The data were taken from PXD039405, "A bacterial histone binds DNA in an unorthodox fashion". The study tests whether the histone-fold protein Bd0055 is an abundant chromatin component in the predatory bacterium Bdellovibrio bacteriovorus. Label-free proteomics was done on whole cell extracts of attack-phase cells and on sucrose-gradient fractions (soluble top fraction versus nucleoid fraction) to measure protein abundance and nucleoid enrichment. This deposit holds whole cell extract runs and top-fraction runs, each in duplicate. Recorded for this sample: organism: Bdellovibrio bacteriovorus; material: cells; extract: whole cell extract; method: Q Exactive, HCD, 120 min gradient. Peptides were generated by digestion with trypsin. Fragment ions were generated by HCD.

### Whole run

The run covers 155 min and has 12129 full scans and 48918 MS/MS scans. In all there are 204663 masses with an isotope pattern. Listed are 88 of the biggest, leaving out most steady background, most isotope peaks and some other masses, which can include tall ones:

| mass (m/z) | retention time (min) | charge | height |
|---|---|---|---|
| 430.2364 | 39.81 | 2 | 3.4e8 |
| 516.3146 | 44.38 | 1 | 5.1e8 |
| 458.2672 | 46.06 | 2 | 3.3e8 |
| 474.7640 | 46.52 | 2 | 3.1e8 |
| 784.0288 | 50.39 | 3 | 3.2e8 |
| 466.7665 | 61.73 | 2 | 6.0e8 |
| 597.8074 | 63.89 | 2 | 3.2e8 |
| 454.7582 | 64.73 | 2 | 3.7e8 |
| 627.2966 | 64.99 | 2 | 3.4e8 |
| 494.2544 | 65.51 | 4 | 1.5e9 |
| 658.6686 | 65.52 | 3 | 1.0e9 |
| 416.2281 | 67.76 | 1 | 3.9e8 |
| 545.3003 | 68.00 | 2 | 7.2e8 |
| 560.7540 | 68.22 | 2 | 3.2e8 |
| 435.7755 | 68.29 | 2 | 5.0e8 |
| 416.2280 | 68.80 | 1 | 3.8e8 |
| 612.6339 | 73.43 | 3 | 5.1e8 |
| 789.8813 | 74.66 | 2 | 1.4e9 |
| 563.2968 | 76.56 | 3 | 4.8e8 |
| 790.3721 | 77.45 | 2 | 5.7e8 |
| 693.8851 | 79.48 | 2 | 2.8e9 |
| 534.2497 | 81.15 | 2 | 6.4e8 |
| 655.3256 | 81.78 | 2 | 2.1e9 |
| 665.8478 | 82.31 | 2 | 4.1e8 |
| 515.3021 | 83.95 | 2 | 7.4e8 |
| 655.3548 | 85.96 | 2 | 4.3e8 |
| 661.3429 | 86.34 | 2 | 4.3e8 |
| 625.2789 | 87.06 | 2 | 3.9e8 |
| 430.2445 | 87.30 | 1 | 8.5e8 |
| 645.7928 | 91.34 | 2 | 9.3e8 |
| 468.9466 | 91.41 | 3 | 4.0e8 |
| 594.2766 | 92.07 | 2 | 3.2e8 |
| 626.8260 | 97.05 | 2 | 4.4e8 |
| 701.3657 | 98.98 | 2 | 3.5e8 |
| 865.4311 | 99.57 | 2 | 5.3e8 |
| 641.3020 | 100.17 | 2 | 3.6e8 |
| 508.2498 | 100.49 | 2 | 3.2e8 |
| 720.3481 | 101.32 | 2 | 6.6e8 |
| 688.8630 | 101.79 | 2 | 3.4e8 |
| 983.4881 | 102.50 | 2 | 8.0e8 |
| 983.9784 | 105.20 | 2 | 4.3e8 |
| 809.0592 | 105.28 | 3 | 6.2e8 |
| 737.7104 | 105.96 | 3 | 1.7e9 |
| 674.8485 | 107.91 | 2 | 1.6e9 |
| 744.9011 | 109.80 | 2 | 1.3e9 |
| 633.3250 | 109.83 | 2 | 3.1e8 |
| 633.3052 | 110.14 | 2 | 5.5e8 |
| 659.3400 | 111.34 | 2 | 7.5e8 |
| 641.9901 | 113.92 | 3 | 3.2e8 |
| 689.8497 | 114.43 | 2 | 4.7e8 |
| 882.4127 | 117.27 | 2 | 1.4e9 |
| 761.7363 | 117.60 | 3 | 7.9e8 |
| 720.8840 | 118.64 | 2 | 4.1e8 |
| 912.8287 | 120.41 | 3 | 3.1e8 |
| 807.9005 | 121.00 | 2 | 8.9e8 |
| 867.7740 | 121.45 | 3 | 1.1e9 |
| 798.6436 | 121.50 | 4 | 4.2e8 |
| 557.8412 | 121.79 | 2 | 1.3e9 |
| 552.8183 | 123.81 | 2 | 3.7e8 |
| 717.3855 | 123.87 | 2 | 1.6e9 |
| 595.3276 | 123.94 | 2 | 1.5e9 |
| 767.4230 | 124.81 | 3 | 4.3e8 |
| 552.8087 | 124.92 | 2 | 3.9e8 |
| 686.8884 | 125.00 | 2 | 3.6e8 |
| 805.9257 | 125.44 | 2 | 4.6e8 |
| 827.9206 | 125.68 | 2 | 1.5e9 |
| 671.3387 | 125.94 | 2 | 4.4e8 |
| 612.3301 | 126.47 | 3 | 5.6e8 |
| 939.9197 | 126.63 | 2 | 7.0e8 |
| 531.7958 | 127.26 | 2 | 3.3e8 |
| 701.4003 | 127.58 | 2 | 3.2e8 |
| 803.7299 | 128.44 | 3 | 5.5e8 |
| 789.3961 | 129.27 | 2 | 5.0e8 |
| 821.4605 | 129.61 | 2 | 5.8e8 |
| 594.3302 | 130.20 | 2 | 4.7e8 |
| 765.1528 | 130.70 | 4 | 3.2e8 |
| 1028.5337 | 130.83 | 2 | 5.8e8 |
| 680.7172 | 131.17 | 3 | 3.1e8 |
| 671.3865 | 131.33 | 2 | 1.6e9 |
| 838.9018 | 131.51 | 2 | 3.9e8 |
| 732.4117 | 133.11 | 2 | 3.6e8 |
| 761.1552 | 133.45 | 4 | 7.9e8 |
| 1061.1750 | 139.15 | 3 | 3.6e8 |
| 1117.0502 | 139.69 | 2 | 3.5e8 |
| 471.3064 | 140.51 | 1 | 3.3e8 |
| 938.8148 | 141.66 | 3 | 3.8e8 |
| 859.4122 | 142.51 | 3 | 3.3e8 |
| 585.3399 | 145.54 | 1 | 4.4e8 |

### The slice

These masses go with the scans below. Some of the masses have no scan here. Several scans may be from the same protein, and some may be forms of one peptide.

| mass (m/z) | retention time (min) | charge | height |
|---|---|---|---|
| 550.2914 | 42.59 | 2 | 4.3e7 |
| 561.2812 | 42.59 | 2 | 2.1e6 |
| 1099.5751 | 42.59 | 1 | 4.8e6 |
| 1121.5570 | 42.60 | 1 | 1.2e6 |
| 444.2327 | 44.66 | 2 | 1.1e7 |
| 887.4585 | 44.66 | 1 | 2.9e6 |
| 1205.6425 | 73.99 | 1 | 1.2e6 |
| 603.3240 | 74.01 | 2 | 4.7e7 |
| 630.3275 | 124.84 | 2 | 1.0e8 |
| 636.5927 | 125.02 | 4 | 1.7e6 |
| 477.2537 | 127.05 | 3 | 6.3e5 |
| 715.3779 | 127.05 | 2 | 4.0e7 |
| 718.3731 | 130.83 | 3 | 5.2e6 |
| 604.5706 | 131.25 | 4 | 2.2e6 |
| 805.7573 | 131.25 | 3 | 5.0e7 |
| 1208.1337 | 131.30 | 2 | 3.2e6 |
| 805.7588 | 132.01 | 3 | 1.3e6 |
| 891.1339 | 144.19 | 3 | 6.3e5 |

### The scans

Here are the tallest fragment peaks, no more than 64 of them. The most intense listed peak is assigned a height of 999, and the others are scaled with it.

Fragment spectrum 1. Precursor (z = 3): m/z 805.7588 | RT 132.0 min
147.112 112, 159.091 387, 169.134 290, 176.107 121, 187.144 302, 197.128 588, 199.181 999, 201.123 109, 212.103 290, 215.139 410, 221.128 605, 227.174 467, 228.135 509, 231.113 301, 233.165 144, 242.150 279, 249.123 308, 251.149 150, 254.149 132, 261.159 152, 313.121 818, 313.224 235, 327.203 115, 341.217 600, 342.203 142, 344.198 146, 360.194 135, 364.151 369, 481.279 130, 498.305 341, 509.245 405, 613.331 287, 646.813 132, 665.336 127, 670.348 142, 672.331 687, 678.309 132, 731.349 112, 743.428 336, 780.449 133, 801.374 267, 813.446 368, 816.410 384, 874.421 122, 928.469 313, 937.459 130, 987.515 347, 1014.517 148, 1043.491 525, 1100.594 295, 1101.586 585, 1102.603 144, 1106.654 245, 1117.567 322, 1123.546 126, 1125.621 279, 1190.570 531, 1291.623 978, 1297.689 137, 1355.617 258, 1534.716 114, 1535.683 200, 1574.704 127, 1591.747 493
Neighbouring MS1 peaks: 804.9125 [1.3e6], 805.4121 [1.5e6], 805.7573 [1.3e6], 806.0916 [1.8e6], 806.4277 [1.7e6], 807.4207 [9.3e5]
Interpreted peaks:
mz,ion
147.11,y1
159.09,Imm-W
199.18,a2
227.17,b2
228.14,int. LGG
313.22,a4
327.20,int. GGIV
341.22,b4
364.15,int. TFD
481.28,y4-NH3
498.31,y4
613.33,y5
813.45,y7
928.47,y8
1043.49,y9
1106.65,b12-H2O
1190.57,y10
1291.62,y11
1534.72,y13
1574.70,y14-NH3
1591.75,y14
Candidate: LLGGIVATVGGWTFDDSIDTHLK
Confidence: 0.99
Source protein: ATP synthase subunit delta (atpH, Q6MGM4)

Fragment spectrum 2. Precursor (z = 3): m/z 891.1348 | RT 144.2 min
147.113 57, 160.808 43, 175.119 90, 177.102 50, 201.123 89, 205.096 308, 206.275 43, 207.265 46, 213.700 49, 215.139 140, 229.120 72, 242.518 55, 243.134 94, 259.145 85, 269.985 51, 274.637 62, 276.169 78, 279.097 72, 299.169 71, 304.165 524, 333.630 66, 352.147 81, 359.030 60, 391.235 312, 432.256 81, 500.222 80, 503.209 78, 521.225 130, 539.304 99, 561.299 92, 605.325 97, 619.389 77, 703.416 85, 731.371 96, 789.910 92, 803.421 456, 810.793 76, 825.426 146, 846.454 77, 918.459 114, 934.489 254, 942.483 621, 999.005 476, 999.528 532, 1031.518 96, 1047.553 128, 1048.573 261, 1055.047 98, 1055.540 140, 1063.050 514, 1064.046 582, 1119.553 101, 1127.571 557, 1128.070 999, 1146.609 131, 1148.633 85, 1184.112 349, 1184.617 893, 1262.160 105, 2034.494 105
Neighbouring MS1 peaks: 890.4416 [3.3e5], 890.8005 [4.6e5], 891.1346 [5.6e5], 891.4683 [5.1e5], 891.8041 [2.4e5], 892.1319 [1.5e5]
Interpreted peaks:
mz,ion
175.12,y1
177.10,a2
201.12,int. IS
205.10,b2
215.14,int. LE-CO
229.12,int. DL
243.13,int. LE
276.17,y2
304.17,b3
432.26,y4
561.30,y5
789.91,y13²⁺
803.42,y7
825.43,y14²⁺
918.46,y8
934.49,b16²⁺
942.48,y16²⁺
999.01,y17²⁺
1055.54,b18²⁺
1063.05,y18²⁺
1127.57,y19²⁺
1128.07,y19²⁺ M+1
1184.11,y20²⁺
1184.62,y20²⁺ M+1
1262.16,y22²⁺
Candidate: FGVLEQISFAYRDLLDLEEGVTR with an M+1 precursor
Confidence: 0.99
Source protein: ATP synthase subunit delta (atpH, Q6MGM4)

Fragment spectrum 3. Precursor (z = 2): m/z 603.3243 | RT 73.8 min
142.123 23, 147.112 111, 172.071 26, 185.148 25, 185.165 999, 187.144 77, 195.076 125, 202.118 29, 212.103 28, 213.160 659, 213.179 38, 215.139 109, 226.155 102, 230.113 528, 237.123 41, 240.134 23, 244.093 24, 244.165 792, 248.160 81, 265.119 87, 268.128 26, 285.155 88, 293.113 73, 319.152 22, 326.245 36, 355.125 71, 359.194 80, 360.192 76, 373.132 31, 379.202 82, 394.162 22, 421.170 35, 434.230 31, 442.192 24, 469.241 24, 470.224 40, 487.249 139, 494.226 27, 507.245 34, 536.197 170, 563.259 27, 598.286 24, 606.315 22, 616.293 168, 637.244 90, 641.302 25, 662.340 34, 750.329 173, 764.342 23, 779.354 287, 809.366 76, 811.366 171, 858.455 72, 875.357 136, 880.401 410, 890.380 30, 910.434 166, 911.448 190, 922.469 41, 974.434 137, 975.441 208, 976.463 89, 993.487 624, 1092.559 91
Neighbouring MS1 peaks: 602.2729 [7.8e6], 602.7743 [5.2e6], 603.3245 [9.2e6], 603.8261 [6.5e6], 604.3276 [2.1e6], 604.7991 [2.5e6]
Interpreted peaks:
mz,ion
147.11,y1
185.17,a2
187.14,int. LT-CO
213.16,b2
215.14,int. LT
226.16,y2-H2O
237.12,int. TY-CO
244.09,int. QD
244.17,y2
265.12,int. TY
293.11,int. YE
326.25,b3
355.13,int. EQD-H2O
359.19,y3
373.13,int. EQD
394.16,int. TYE
421.17,int. YEQ
469.24,y4-H2O
470.22,y4-NH3
487.25,y4
507.25,int. LTYE
536.20,int. YEQD
598.29,y5-H2O
616.29,y5
779.35,y6
880.40,y7
976.46,y8-NH3
993.49,y8
1092.56,y9
Candidate: IVLTYEQDPK
Confidence: 0.99
Source protein: ATP synthase subunit delta (atpH, Q6MGM4)
Likely also present: TQVSM[+15.9949]FDMTK, charge 2, m/z 602.27; its peaks: b2 230.11, y2 248.16, y3 379.20, y4 494.23, y7 875.36, y8 974.43

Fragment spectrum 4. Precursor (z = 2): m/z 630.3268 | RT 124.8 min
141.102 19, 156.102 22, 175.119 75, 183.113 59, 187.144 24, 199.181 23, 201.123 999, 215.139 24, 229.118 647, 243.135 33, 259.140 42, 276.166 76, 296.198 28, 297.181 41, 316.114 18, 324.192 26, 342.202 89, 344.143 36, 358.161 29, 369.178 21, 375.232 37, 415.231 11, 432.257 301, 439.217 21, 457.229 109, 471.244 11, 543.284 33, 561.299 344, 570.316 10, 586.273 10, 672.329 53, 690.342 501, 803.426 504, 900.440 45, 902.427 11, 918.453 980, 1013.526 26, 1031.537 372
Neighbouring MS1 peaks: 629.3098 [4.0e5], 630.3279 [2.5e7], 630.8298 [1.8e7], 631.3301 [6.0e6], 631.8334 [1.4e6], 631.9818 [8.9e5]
Interpreted peaks:
mz,ion
175.12,y1
201.12,a2
215.14,int. LE-CO
229.12,b2
243.14,int. LE
259.14,y2-NH3
276.17,y2
316.11,int. EEG
324.19,b3-H2O
342.20,b3
358.16,int. DLE
375.23,y3
415.23,y4-NH3
432.26,y4
439.22,b4-H2O
457.23,b4
471.24,int. LDLE
543.28,y5-H2O
561.30,y5
570.32,b5
672.33,y6-H2O
690.34,y6
803.43,y7
900.44,y8-H2O
918.45,y8
1013.53,y9-H2O
1031.54,y9
Candidate: DLLDLEEGVTR
Confidence: 0.99
Source protein: ATP synthase subunit delta (atpH, Q6MGM4)

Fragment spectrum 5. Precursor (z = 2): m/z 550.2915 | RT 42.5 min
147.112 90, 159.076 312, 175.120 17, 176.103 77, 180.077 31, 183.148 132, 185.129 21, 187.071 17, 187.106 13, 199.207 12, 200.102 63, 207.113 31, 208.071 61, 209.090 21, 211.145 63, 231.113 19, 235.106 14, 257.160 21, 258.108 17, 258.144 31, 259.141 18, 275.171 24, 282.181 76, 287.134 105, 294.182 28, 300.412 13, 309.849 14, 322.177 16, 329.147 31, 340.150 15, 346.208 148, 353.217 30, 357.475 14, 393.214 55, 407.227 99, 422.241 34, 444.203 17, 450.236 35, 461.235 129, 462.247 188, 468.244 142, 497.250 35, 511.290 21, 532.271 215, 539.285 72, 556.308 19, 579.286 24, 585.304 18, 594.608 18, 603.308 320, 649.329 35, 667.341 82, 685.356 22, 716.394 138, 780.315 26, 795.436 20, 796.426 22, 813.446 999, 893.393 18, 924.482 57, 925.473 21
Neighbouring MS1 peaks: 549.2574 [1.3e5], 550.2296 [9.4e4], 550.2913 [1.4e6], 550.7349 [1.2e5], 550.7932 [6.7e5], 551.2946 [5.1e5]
Interpreted peaks:
mz,ion
147.11,y1
159.08,b2
183.15,int. PL-CO
185.13,int. LA
187.07,int. AD
200.10,int. AQ
211.15,int. PL
257.16,y2-H2O
258.11,int. AAD
258.14,y2-NH3
259.14,a3
275.17,y2
282.18,int. PLA
287.13,b3
329.15,int. AADA
346.21,y3
353.22,int. PLAA
407.23,y8²⁺
444.20,y4-NH3
461.24,y4
462.25,y9-H2O²⁺
468.24,int. PLAAD
532.27,y5
539.29,int. PLAADA
585.30,y6-H2O
603.31,y6
716.39,y7
795.44,y8-H2O
796.43,y8-NH3
813.45,y8
924.48,y9-NH3
Candidate: SAQPLAADAQK
Confidence: 0.99
Source protein: ATP synthase subunit delta (atpH, Q6MGM4)

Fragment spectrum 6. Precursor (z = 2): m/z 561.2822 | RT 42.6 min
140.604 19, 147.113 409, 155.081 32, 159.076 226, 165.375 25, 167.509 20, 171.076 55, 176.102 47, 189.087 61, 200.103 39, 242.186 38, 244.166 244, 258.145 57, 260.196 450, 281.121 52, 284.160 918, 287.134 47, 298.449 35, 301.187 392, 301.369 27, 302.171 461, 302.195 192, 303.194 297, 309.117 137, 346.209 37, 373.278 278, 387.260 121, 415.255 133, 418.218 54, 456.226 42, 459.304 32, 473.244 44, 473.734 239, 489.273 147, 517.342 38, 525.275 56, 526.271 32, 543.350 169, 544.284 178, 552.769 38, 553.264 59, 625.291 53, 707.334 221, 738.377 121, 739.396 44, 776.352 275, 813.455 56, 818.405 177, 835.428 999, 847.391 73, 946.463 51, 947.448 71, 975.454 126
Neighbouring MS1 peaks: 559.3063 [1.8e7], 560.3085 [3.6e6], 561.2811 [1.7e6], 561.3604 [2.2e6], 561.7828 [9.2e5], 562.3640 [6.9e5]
Against scan 5, this peptide measures about 21.98 Da heavier. Shared peaks include that scan's b2, b3, y1 and y3. Moved by the same mass, divided by the ion's charge: scan 5's y6 to 625.29, y7 to 738.38, y8 to 835.43, y8²⁺ to 418.22.
Interpreted peaks:
mz,ion
147.11,y1
159.08,b2
258.15,y2-NH3
287.13,b3
346.21,y3
418.22,y8²⁺
473.24,y9-H2O²⁺
473.73,y9-NH3²⁺
552.77,precursor-NH3²⁺
625.29,y6
738.38,y7
776.35,b8
818.41,y8-NH3
835.43,y8
847.39,b9
946.46,y9-NH3
975.45,b10
Candidate: SAQPLAADAQK plus a sodium ion in place of a proton (+21.982 Da), site not determined
Confidence: 0.90
Source protein: ATP synthase subunit delta (atpH, Q6MGM4)

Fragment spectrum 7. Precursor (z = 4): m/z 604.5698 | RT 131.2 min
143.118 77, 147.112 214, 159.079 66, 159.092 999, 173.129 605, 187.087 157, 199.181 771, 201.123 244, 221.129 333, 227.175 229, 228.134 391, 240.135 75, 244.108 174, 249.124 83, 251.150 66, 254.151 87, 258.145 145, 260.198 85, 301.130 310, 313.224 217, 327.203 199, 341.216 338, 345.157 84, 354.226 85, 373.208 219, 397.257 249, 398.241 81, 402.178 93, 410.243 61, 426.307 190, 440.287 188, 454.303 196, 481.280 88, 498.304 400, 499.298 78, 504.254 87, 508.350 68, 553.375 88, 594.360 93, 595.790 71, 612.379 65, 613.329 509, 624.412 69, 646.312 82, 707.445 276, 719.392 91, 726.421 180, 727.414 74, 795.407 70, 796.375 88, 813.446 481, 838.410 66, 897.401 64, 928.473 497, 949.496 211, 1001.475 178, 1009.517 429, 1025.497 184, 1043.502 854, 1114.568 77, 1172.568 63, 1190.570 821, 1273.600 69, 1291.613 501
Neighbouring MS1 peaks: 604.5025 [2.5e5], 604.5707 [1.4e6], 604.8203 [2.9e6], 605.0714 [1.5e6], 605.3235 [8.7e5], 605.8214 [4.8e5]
Same neutral mass as scan 1, at another charge. Recurring here: that scan's y1, y4, y5, y7, y8, y9, y10 and y11.
Interpreted peaks:
mz,ion
147.11,y1
159.09,Imm-W
173.13,int. TV-CO
199.18,a2
201.12,int. TV
221.13,int. TF-CO
227.18,b2
228.13,int. LGG
240.14,int. TVG-H2O
244.11,int. GW
249.12,int. TF
251.15,int. HL
258.15,int. TVG
260.20,y2
301.13,int. GGW
313.22,a4
327.20,int. GGIV
341.22,b4
345.16,int. GWT
397.26,y3
402.18,int. GGWT
426.31,a5
454.30,b5
481.28,y4-NH3
498.30,y4
553.38,b6
595.79,y10²⁺
613.33,y5
624.41,b7
646.31,y11²⁺
707.45,b8-H2O
726.42,y6
796.38,y14²⁺
813.45,y7
928.47,y8
1025.50,y9-H2O
1043.50,y9
1172.57,y10-H2O
1190.57,y10
1273.60,y11-H2O
1291.61,y11
Candidate: LLGGIVATVGGWTFDDSIDTHLK
Confidence: 0.99
Source protein: ATP synthase subunit delta (atpH, Q6MGM4)

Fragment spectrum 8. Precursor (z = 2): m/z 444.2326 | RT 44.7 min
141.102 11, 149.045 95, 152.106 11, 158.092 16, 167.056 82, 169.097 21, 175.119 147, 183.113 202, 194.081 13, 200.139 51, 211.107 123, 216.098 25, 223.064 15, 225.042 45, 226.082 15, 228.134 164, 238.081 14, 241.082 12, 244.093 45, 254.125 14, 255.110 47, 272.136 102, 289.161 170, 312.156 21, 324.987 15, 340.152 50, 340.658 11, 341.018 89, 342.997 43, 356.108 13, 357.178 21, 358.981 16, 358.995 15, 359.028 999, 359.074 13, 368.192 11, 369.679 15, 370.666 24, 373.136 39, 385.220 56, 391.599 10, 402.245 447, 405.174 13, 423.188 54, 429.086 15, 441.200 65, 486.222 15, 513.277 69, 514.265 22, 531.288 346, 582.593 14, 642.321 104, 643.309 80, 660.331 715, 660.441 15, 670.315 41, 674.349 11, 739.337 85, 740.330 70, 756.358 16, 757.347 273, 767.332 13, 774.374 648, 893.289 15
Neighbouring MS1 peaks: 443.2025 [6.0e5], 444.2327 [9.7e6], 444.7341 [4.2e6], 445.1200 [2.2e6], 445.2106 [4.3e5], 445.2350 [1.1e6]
Interpreted peaks:
mz,ion
158.09,y1-NH3
175.12,y1
200.14,a2
211.11,b2-NH3
216.10,int. NE-CO
226.08,int. NE-H2O
228.13,b2
244.09,int. NE
272.14,y2-NH3
289.16,y2
340.15,b3-NH3
357.18,b3
373.14,int. NEE
385.22,y3-NH3
402.25,y3
486.22,b4
513.28,y4-H2O
514.27,y4-NH3
531.29,y4
642.32,y5-H2O
643.31,y5-NH3
660.33,y5
756.36,y6-H2O
757.35,y6-NH3
774.37,y6
Candidate: LNEELNR
Confidence: 0.99
Source protein: ATP synthase subunit delta (atpH, Q6MGM4)

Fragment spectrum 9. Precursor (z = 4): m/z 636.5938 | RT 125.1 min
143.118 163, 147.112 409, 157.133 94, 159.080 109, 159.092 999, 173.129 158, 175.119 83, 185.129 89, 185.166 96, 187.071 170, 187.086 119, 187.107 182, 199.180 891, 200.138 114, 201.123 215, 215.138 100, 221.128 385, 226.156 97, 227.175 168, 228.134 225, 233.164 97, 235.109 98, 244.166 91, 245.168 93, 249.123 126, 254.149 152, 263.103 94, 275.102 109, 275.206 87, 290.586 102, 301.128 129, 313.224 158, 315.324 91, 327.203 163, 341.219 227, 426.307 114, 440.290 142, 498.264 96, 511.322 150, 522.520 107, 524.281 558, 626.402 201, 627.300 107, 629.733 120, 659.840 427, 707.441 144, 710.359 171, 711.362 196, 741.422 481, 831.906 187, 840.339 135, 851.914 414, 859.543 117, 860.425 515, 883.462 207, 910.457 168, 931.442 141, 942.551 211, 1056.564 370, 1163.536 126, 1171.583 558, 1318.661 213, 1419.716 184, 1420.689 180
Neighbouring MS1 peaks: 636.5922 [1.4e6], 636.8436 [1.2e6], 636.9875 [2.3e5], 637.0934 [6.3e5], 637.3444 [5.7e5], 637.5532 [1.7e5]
Compared with scan 1, the neutral mass is about 128.09 Da heavier. Shared peaks include scan 1's b2, b4 and y1. Shifted by that mass: that scan's y4 to 626.40 (y5 here), y5 to 741.42 (y6 here), y8 to 1056.56 (y9 here), y9 to 1171.58 (y10 here), y10 to 1318.66 (y11 here).
Interpreted peaks:
mz,ion
147.11,y1
159.09,Imm-W
173.13,int. TV-CO
199.18,a2
201.12,int. TV
221.13,int. TF-CO
227.18,b2
228.13,int. LGG
235.11,int. FD-CO
249.12,int. TF
263.10,int. FD
275.21,y2
301.13,int. GGW
313.22,a4
327.20,int. GGIV
341.22,b4
626.40,y5
659.84,y11²⁺
707.44,b8-H2O
710.36,y12²⁺
741.42,y6
831.91,y14²⁺
851.91,y15-NH3²⁺
860.43,y15²⁺
1056.56,y9
1171.58,y10
1318.66,y11
1419.72,y12
Candidate: LLGGIVATVGGWTFDDSIDTHLKK
Confidence: 0.99
Source protein: ATP synthase subunit delta (atpH, Q6MGM4)

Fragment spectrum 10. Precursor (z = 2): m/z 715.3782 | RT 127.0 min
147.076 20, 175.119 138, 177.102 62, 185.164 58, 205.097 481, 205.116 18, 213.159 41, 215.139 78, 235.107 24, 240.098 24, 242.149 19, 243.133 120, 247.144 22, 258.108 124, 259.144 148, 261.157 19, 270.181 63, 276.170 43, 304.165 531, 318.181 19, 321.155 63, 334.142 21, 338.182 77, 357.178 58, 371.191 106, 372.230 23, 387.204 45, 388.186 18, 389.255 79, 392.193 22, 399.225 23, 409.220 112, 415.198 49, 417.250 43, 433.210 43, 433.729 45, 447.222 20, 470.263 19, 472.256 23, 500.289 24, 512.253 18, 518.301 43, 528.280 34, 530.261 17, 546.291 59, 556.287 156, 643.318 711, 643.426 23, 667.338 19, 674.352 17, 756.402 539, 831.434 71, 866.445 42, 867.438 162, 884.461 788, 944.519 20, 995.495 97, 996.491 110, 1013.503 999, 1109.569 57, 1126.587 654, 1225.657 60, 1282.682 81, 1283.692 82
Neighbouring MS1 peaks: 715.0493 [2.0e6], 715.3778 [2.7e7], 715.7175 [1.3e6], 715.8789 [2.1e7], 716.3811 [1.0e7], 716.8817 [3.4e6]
Interpreted peaks:
mz,ion
175.12,y1
177.10,a2
185.16,int. VL-CO
205.10,b2
213.16,int. VL
215.14,int. LE-CO
235.11,int. SF
240.10,int. EQ-H2O
242.15,int. QI
243.13,int. LE
258.11,int. EQ
270.18,int. GVL
276.17,a3
304.17,b3
321.16,y2-NH3
338.18,y2
371.19,int. LEQ
389.26,a4
392.19,y3-NH3
399.23,int. GVLE
409.22,y3
417.25,b4
433.73,y7-H2O²⁺
470.26,int. VLEQ
518.30,a5
528.28,b5-H2O
546.29,b5
556.29,y4
643.32,y5
674.35,b6
756.40,y6
866.45,y7-H2O
867.44,y7-NH3
884.46,y7
995.50,y8-H2O
996.49,y8-H2O M+1
1013.50,y8
1109.57,y9-NH3
1126.59,y9
1225.66,y10
1282.68,y11
1283.69,y11 M+1
Candidate: FGVLEQISFAYR
Confidence: 0.99
Source protein: ATP synthase subunit delta (atpH, Q6MGM4)

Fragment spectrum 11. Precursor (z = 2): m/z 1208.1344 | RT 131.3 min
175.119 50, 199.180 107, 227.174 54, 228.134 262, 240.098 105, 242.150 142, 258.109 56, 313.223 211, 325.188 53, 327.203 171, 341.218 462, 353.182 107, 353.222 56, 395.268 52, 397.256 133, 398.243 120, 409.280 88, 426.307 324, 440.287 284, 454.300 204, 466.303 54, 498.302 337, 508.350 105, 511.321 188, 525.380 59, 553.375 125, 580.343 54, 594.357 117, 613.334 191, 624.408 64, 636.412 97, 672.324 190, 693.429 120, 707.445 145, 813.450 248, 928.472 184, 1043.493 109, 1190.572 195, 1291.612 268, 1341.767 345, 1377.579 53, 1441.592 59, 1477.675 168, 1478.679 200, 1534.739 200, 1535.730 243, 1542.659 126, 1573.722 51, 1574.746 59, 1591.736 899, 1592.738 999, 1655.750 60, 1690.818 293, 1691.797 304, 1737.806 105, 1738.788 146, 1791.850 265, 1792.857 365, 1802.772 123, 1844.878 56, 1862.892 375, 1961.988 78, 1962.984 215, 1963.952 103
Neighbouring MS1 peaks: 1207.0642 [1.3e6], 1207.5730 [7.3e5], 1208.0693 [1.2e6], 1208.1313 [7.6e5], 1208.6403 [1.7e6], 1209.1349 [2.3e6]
The same neutral mass as scan 1, in a different charge state. Recurring here: that scan's y5, y7, y8, y9, y10, y11, y13 and y14.
Interpreted peaks:
mz,ion
199.18,a2
227.17,b2
228.13,int. LGG
313.22,a4
327.20,int. GGIV
341.22,b4
397.26,y3
426.31,a5
454.30,b5
498.30,y4
553.38,b6
613.33,y5
624.41,b7
707.45,b8-H2O
813.45,y7
928.47,y8
1043.49,y9
1190.57,y10
1291.61,y11
1477.68,y12
1478.68,y12 M+1
1534.74,y13
1535.73,y13 M+1
1573.72,y14-H2O
1591.74,y14
1592.74,y14 M+1
1690.82,y15
1791.85,y16
1792.86,y16 M+1
1844.88,y17-H2O
1862.89,y17
1961.99,y18
Candidate: LLGGIVATVGGWTFDDSIDTHLK
Confidence: 0.99
Source protein: ATP synthase subunit delta (atpH, Q6MGM4)

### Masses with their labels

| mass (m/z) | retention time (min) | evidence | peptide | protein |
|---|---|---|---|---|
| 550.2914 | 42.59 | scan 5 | SAQPLAADAQK | atpH |
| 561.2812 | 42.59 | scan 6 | SAQPLAADAQK with a sodium ion in place of a proton (+21.982 Da) (unlocalised) | atpH |
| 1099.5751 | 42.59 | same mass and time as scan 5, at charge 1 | SAQPLAADAQK | atpH |
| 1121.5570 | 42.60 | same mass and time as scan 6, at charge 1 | SAQPLAADAQK, carrying a sodium ion in place of a proton (+21.982 Da) at an undetermined site | atpH |
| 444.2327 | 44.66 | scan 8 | LNEELNR | atpH |
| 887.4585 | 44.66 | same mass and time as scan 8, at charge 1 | LNEELNR | atpH |
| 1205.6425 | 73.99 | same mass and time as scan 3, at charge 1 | IVLTYEQDPK | atpH |
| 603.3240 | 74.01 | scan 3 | IVLTYEQDPK | atpH |
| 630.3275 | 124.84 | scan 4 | DLLDLEEGVTR | atpH |
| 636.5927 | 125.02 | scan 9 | LLGGIVATVGGWTFDDSIDTHLKK | atpH |
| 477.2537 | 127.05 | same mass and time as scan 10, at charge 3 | FGVLEQISFAYR | atpH |
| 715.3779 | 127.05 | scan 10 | FGVLEQISFAYR | atpH |
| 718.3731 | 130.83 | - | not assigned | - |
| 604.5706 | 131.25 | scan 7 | LLGGIVATVGGWTFDDSIDTHLK | atpH |
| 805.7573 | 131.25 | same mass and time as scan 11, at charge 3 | LLGGIVATVGGWTFDDSIDTHLK | atpH |
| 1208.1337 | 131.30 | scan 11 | LLGGIVATVGGWTFDDSIDTHLK | atpH |
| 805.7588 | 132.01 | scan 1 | LLGGIVATVGGWTFDDSIDTHLK | atpH |
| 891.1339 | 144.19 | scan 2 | FGVLEQISFAYRDLLDLEEGVTR with an M+1 precursor | atpH |

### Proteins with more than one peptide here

- Scans 1, 2, 3, 4, 5, 6, 7, 8, 9, 10 and 11: 8 peptides of ATP synthase subunit delta (atpH, Q6MGM4). These scans cover residues 88-110, 115-125 and 139-179 of its 182 residues.